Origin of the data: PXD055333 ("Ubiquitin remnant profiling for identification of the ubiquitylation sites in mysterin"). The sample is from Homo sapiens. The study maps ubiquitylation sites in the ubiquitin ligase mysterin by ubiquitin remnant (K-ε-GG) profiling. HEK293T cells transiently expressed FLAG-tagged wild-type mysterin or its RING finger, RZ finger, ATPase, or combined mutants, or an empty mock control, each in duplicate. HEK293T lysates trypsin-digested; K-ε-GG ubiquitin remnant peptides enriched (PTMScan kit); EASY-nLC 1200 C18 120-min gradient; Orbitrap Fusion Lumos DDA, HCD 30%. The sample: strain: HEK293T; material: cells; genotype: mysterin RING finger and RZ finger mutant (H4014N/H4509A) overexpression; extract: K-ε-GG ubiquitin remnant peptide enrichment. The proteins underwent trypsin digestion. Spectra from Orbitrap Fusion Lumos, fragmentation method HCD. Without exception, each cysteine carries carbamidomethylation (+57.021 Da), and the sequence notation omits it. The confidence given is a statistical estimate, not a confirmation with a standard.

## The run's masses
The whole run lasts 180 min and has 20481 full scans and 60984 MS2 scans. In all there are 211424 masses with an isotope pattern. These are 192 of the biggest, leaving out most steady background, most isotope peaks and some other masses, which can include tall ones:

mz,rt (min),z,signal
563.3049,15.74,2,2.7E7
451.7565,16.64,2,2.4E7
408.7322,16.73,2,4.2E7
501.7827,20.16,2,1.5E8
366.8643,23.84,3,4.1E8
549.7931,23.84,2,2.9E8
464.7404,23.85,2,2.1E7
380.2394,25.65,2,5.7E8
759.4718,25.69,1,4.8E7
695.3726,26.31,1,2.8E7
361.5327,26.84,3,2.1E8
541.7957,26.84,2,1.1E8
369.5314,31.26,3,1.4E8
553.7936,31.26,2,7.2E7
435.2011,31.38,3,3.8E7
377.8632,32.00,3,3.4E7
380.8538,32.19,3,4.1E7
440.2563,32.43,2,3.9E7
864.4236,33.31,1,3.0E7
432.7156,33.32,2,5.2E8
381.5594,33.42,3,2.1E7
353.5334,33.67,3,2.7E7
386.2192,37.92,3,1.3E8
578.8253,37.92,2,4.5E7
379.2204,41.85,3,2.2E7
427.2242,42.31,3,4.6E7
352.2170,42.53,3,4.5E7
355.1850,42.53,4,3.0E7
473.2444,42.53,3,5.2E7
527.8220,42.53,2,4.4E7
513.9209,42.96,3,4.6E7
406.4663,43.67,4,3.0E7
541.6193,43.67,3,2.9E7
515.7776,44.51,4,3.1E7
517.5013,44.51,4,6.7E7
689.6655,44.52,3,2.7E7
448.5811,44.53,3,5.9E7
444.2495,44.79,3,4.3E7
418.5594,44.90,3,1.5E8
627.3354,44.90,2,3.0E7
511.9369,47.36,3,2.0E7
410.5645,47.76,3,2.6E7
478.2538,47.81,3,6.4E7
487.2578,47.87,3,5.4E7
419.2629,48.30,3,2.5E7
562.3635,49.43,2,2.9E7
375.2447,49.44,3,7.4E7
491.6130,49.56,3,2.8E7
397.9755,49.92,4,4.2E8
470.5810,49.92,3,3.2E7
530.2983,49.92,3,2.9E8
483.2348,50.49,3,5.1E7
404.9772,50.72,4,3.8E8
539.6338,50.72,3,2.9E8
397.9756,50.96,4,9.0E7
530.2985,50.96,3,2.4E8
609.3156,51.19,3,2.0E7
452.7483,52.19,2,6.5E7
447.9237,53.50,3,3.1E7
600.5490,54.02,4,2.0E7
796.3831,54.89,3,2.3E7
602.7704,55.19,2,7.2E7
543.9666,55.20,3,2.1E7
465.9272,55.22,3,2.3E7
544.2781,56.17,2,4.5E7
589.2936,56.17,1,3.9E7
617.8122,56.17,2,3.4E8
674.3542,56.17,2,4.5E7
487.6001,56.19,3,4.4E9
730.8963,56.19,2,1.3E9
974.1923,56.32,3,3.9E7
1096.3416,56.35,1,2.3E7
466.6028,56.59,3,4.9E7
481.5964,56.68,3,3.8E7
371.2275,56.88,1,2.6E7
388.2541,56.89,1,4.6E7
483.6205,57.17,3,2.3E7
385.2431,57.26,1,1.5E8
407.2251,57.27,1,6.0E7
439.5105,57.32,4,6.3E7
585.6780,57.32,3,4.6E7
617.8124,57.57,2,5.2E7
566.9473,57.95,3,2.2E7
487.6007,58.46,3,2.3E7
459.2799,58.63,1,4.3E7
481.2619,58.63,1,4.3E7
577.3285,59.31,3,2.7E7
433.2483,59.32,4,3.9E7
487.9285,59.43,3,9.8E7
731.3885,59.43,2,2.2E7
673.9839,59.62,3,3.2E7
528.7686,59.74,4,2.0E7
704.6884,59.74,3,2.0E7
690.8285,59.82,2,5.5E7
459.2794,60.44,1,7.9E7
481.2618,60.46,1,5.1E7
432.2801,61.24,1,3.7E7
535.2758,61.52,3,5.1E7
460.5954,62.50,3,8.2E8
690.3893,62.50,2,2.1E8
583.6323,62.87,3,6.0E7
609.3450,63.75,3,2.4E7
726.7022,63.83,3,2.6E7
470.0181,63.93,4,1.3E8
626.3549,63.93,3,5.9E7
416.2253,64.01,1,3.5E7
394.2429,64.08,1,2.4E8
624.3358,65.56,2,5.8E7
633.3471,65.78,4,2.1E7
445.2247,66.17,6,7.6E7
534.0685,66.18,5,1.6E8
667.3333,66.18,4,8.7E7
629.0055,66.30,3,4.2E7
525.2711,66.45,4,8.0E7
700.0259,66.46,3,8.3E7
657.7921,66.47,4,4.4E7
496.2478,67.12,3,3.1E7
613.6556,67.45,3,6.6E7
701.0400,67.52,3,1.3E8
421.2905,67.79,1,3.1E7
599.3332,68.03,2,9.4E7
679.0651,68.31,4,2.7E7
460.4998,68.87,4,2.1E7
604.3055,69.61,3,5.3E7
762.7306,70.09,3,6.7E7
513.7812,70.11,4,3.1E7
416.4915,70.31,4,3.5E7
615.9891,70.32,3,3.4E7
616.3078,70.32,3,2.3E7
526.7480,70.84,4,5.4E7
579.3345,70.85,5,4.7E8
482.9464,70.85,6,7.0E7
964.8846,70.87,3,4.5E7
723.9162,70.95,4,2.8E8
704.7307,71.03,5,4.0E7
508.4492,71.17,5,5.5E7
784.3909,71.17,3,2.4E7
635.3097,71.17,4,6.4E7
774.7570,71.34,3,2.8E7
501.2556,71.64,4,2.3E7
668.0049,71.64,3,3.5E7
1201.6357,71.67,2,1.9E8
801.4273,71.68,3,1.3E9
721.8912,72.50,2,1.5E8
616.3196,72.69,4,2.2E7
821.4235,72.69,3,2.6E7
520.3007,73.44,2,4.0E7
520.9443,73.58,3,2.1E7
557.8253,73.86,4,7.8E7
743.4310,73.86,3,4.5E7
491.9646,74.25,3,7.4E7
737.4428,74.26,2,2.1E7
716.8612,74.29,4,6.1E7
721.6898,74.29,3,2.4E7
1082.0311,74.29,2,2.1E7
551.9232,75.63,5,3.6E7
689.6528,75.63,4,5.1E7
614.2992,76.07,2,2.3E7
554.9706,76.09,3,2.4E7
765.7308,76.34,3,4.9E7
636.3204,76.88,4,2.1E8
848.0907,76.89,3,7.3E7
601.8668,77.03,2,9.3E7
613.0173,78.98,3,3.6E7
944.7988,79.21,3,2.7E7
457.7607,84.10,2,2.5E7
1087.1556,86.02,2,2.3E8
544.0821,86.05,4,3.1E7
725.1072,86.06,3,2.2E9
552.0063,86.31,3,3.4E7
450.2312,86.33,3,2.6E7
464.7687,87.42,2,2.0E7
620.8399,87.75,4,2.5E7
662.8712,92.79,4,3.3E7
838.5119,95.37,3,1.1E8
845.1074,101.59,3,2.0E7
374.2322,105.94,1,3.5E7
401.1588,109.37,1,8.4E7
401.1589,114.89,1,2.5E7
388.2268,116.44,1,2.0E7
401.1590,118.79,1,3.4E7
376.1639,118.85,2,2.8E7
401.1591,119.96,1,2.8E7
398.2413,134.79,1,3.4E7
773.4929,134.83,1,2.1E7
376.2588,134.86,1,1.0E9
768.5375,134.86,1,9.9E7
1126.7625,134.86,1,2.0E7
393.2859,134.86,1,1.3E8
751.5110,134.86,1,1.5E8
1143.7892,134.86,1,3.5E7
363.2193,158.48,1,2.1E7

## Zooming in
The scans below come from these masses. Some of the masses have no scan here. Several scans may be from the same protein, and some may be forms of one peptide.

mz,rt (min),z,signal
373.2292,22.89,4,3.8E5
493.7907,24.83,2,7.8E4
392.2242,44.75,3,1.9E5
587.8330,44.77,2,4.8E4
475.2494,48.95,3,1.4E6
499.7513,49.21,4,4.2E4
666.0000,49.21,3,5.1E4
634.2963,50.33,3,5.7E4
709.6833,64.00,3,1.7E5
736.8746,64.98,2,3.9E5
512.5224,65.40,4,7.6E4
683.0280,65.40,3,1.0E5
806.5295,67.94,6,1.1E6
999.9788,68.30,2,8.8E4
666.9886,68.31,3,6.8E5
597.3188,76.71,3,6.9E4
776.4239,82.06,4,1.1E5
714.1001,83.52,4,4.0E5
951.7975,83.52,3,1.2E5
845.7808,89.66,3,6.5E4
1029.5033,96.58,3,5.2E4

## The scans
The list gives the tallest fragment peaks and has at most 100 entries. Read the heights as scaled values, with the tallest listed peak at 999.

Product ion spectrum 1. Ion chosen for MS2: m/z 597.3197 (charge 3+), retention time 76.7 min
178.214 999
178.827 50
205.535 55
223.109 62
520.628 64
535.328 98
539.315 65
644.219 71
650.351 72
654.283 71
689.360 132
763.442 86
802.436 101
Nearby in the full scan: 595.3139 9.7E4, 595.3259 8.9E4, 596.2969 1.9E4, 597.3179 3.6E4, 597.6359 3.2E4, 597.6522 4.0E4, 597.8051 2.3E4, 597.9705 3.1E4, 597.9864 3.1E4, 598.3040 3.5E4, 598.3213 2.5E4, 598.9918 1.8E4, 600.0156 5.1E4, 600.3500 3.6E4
Putative peptide: HCNK(gg)LFLIDFGLAK
Confidence: 0.90
Ions assigned: 535.328 (y5); 650.351 (y6); 654.283 (b4); 763.442 (y7)

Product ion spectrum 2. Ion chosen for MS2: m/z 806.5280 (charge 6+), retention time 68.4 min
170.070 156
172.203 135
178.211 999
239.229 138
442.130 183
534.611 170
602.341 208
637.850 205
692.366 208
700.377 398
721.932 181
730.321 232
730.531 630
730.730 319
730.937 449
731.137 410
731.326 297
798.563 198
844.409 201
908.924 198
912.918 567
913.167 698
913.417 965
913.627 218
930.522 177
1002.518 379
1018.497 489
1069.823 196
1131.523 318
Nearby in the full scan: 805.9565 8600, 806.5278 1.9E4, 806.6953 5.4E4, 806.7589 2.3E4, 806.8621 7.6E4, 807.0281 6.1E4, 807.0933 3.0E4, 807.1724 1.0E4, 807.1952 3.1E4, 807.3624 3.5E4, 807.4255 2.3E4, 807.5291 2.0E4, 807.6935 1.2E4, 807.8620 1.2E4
Putative peptide: no reliable match

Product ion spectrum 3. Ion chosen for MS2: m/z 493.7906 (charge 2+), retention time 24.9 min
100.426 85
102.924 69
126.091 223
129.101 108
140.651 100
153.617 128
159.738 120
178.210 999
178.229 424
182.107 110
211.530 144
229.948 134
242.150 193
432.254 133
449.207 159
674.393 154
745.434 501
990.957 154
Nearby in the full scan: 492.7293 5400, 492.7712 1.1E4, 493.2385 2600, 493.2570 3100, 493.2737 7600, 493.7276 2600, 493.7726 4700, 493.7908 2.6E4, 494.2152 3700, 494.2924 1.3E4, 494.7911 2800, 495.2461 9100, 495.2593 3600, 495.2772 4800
Putative peptide: IQAK(gg)KER
Confidence: 0.75
Ions assigned: 242.150 (b2); 432.254 (y3); 674.393 (y4); 745.434 (y5)

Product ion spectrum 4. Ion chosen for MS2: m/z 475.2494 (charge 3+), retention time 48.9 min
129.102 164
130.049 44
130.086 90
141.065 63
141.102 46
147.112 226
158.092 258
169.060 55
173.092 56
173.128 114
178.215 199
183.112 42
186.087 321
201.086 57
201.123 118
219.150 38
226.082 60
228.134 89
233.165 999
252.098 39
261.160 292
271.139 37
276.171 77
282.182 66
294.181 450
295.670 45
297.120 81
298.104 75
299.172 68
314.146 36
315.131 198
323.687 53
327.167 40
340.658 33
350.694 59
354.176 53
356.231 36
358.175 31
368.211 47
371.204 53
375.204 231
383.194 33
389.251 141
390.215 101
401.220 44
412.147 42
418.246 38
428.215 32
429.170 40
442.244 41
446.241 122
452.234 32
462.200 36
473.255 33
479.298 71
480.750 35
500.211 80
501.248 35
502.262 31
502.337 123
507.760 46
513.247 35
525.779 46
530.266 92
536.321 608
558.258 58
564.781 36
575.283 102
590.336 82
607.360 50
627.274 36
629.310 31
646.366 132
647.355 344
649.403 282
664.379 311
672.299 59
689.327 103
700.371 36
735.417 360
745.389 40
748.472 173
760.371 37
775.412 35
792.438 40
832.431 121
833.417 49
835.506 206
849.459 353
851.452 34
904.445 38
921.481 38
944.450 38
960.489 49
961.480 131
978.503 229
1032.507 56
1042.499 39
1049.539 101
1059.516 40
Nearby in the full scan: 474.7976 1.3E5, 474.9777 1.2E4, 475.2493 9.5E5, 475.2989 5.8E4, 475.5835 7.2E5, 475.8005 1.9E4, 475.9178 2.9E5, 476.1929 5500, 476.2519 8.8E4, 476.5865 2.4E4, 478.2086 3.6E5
Putative peptide: FLNAENAQK(gg)FK
Confidence: 0.99
Ions assigned: 129.102 (y1-H2O); 130.086 (y1-NH3); 147.112 (y1); 158.092 (int. NA-CO); 173.092 (int. AE-CO); 186.087 (int. NA); 201.086 (int. AE); 228.134 (int. LN); 233.165 (a2); 261.160 (b2); 276.171 (y2-H2O); 294.181 (y2); 297.120 (int. NAE-H2O); 299.172 (int. LNA); 314.146 (int. NAQ); 315.131 (int. NAE); 358.175 (b3-NH3); 368.211 (y5++); 371.204 (int. QK(gg)); 375.204 (b3); 390.215 (int. K(gg)F); 418.246 (a4); 428.215 (int. LNAE); 442.244 (int. AQK(gg)); 446.241 (b4); 480.750 (y7-H2O++); 536.321 (y3); 558.258 (b5-NH3); 575.283 (b5); 646.366 (y4-H2O); 647.355 (y4-NH3); 664.379 (y4); 672.299 (b6-NH3); 689.327 (b6); 735.417 (y5); 760.371 (b7); 832.431 (y6-NH3); 849.459 (y6); 960.489 (y7-H2O); 961.480 (y7-NH3); 978.503 (y7); 1032.507 (y8-NH3); 1049.539 (y8)

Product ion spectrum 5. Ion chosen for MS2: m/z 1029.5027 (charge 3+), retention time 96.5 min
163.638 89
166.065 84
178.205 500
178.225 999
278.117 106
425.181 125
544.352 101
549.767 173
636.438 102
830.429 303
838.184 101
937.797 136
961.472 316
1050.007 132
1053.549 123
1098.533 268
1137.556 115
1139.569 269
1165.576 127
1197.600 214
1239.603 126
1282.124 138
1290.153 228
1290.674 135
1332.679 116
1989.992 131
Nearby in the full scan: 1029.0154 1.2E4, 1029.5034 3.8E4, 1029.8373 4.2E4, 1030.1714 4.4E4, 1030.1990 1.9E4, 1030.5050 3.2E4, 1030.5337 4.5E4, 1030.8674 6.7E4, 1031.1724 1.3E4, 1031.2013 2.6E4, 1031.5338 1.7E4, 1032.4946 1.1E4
Putative peptide: GYGFVSFYNKLDAENAIVHMGGQWLGGR
Confidence: 0.90
Ions assigned: 278.117 (b3); 425.181 (b4); 549.767 (y10++); 830.429 (y8); 961.472 (y9); 1098.533 (y10); 1197.600 (y11); 1282.124 (y23++)

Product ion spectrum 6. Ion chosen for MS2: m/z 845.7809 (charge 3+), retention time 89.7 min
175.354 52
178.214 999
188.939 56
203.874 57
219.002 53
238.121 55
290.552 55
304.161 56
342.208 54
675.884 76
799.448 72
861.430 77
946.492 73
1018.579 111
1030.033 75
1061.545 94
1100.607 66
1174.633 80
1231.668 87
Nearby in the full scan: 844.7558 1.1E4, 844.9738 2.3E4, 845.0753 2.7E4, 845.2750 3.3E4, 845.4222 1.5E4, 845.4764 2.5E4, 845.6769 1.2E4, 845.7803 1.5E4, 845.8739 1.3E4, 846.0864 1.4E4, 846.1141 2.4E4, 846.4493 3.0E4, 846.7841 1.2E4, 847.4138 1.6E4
Putative peptide: ATTLSNAVSSLASTGLSLTK(gg)VDER
Confidence: 0.60
Ions assigned: 304.161 (y2); 861.430 (y6); 1061.545 (y8); 1174.633 (y9); 1231.668 (y10)

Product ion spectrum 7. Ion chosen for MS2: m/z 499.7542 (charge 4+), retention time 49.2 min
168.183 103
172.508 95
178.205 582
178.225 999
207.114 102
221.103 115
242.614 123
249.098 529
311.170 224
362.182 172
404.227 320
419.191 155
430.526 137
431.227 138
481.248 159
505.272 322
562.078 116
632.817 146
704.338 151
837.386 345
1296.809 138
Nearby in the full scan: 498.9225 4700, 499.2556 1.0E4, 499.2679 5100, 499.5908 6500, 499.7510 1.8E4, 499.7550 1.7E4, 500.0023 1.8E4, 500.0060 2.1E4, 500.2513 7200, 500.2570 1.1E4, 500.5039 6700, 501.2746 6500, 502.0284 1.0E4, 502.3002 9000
Putative peptide: (pyro)-QHIPYREDK(gg)NLTGTAR
Confidence: 0.90
Ions assigned: 221.103 (a2); 249.098 (b2); 362.182 (b3); 404.227 (y4); 505.272 (y5)

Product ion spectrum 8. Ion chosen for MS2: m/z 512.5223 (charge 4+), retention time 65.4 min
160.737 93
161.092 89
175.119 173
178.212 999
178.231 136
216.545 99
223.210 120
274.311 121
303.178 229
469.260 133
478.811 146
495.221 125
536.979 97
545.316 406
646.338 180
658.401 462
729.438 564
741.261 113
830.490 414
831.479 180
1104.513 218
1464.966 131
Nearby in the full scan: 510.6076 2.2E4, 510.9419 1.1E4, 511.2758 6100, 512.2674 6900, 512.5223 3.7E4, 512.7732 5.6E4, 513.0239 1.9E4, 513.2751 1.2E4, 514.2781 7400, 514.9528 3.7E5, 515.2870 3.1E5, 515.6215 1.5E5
Putative peptide: STIKTDLDDDITALK(gg)QR
Confidence: 0.99
Ions assigned: 161.092 (a2); 175.119 (y1); 303.178 (y2); 545.316 (y3); 646.338 (b6); 658.401 (y4); 729.438 (y5); 830.490 (y6); 1104.513 (b10)

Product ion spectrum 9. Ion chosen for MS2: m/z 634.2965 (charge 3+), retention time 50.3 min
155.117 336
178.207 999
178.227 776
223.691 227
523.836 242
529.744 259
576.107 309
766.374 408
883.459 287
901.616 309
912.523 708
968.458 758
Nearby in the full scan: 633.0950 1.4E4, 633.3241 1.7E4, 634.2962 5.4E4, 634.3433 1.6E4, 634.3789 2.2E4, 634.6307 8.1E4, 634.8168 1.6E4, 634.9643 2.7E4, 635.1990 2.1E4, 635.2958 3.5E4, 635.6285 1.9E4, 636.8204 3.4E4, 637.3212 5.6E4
Putative peptide: VMNSQMK(gg)MAGAMSTTAK
Confidence: 0.60
Ions assigned: 766.374 (y8); 968.458 (y10)

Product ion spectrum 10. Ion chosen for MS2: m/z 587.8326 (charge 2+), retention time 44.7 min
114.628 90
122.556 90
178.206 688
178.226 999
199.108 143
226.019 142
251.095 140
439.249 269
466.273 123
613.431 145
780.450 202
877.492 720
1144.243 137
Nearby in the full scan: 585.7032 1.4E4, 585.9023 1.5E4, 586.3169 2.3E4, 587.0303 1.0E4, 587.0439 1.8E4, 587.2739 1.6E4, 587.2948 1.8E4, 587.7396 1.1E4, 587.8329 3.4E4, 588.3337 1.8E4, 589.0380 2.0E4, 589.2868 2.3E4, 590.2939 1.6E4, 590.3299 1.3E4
Putative peptide: TPVPSK(gg)YIR
Confidence: 0.90
Ions assigned: 199.108 (b2); 439.249 (y6++); 780.450 (y5); 877.492 (y6)

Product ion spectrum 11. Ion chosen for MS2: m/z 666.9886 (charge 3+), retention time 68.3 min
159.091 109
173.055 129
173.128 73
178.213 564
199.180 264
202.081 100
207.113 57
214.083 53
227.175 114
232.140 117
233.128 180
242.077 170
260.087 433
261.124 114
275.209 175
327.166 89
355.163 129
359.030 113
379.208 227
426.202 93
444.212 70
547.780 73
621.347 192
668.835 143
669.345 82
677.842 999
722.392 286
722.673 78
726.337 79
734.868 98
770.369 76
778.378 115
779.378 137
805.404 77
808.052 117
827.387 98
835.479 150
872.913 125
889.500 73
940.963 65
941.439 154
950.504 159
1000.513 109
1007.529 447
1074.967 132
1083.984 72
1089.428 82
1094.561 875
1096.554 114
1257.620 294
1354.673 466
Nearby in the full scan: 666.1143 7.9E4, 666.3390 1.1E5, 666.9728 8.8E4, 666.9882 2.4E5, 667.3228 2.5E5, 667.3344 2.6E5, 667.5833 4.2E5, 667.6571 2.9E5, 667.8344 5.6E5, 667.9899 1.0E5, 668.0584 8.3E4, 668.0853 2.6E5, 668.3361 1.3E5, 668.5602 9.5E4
Putative peptide: DGSLASNPYSGDLTK(gg)FGR
Confidence: 0.99
Ions assigned: 173.055 (b2); 202.081 (int. SN); 232.140 (y2); 233.128 (int. PY-CO); 242.077 (b3-H2O); 260.087 (b3); 261.124 (int. PY); 355.163 (b4-H2O); 379.208 (y3); 426.202 (b5-H2O); 444.212 (b5); 547.780 (y9++); 621.347 (y4); 668.835 (y11-H2O++); 677.842 (y11++); 722.392 (y5); 734.868 (y12++); 778.378 (y13++); 835.479 (y6); 950.504 (y7); 1007.529 (y8); 1094.561 (y9); 1257.620 (y10); 1354.673 (y11)

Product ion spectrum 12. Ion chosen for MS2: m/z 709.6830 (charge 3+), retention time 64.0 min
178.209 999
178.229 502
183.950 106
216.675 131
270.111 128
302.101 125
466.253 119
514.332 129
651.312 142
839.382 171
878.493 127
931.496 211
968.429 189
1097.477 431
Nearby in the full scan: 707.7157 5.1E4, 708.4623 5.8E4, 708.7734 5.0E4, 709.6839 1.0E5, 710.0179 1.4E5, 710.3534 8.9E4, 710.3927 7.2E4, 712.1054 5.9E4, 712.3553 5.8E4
Putative peptide: LQK(gg)GGLGYVEETSEFEAR
Confidence: 0.90
Ions assigned: 466.253 (b8++); 651.312 (y5); 839.382 (y7); 931.496 (b8); 968.429 (y8); 1097.477 (y9)

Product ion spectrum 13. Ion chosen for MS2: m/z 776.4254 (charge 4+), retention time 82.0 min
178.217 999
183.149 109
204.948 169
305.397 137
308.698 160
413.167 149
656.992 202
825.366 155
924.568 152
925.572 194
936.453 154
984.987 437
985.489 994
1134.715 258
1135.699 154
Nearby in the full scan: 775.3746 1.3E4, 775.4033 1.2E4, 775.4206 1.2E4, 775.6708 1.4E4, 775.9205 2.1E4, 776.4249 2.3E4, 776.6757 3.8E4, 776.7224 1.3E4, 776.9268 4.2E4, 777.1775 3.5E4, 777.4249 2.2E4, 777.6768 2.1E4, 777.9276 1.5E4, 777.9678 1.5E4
Putative peptide: KPFPLVK(gg)PLPGEEPLFTIPHTQEAFR
Confidence: 0.35
Alternative assignments: K(gg)PFPLVKPLPGEEPLFTIPHTQEAFR (prob. 0.25)
These differ only in where the modification sits.
Ions assigned, assuming the first: 413.167 (int. PGEE); 656.992 (y17+++); 924.568 (b7); 936.453 (y16++); 984.987 (y17++); 985.489 (y8); 1134.715 (b9)

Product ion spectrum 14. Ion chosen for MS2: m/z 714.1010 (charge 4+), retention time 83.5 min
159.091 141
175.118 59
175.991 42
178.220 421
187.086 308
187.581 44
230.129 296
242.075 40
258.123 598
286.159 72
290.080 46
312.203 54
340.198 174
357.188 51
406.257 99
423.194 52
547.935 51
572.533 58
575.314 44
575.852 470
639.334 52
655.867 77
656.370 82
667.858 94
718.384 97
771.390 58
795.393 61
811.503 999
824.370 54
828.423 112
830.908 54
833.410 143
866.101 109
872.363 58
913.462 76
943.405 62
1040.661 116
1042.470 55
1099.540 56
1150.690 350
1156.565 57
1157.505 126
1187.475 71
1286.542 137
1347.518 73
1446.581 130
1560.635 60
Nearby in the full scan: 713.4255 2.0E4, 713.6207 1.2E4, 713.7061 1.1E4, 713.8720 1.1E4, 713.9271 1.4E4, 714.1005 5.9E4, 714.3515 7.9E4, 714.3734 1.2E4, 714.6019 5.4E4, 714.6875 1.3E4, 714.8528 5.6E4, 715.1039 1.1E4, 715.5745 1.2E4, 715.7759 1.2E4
Putative peptide: AWVWNTHADFADECPK(gg)PELLAIR
Confidence: 0.90
Ions assigned: 159.091 (imm(W)); 175.118 (y1); 230.129 (a2); 258.123 (b2); 290.080 (int. EC); 312.203 (int. PK(gg)-CO); 340.198 (int. PK(gg)); 357.188 (b3); 406.257 (y7++); 575.852 (y9++); 655.867 (y10++); 656.370 (y10++ isotope); 811.503 (y7); 866.101 (y21+++); 1150.690 (y9)

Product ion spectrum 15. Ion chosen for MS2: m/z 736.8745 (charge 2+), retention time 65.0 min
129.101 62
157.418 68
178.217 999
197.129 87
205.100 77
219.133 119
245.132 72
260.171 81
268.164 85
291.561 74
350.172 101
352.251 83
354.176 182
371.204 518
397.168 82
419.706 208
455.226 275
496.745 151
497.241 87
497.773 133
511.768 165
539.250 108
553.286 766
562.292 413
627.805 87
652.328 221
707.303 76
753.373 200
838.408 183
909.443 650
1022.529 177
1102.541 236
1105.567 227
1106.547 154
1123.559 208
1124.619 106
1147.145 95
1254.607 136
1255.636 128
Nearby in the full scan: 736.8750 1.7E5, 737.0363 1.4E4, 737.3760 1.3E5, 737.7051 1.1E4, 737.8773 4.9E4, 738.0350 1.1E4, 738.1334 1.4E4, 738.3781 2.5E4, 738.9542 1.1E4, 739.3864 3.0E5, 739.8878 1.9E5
Putative peptide: none found

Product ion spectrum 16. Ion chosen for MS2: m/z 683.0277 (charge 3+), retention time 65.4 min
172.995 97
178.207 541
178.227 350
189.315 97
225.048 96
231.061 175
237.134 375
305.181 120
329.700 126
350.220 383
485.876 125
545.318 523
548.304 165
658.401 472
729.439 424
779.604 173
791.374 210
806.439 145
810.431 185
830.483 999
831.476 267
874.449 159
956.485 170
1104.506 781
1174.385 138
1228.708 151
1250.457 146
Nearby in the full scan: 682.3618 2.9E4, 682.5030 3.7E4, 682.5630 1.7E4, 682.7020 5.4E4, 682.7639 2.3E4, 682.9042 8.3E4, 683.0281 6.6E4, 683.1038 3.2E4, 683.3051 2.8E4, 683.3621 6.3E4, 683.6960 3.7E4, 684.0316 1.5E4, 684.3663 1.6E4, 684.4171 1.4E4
The same neutral mass as scan 8, at another charge and at about the same time. The peaks in common include that scan's b10, y3, y4, y5 and y6.
Putative peptide: STIKTDLDDDITALK(gg)QR
Confidence: 0.90
Ions assigned: 231.061 (int. DD); 329.700 (y4++); 545.318 (y3); 658.401 (y4); 729.439 (y5); 830.483 (y6); 874.449 (b8); 1104.506 (b10)

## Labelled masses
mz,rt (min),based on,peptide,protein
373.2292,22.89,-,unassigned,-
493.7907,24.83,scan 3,IQAK(gg)KER (uncertain),"BAZ1B (or a close relative), if the peptide is right"
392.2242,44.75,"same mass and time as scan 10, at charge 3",TPVPSK(gg)YIR,COPG2
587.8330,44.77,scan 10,TPVPSK(gg)YIR,COPG2
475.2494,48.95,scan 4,FLNAENAQK(gg)FK,RANBP1
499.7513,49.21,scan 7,(pyro)-QHIPYREDK(gg)NLTGTAR,CSNK1A1
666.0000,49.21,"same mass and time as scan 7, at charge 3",(pyro)-QHIPYREDK(gg)NLTGTAR,CSNK1A1
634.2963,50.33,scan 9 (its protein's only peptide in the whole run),VMNSQMK(gg)MAGAMSTTAK (uncertain),"CHMP2B, if the peptide is right (rests on one peptide)"
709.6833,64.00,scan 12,LQK(gg)GGLGYVEETSEFEAR,BAZ1B
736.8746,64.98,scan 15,unassigned,-
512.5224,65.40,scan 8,STIKTDLDDDITALK(gg)QR,CDC73
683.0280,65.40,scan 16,STIKTDLDDDITALK(gg)QR,CDC73
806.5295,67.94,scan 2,unassigned,-
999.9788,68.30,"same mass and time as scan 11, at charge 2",DGSLASNPYSGDLTK(gg)FGR,UBAP2L
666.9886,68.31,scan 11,DGSLASNPYSGDLTK(gg)FGR,UBAP2L
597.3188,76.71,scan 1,HCNK(gg)LFLIDFGLAK,CSNK1A1 (or a close relative)
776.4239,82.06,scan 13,KPFPLVK(gg)PLPGEEPLFTIPHTQEAFR (only a guess),"BAZ1B, if the peptide is right"
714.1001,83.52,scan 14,AWVWNTHADFADECPK(gg)PELLAIR,RANBP1
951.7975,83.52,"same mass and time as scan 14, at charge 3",AWVWNTHADFADECPK(gg)PELLAIR,RANBP1
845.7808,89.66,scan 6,ATTLSNAVSSLASTGLSLTK(gg)VDER (uncertain),"PICALM, if the peptide is right"
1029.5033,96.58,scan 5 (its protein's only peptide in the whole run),GYGFVSFYNKLDAENAIVHMGGQWLGGR,TIAL1 (rests on one peptide)

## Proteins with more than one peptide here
- Scans 1 and 7: 2 peptides of Casein kinase I isoform alpha (CSNK1A1, P48729). These scans cover residues 149-162 and 171-186 of its 337 residues. 1 of the peptides could also come from a close relative.
- Scans 4 and 14: 2 peptides of Ran-specific GTPase-activating protein (RANBP1, P43487). These scans cover residues 119-152 of its 201 residues.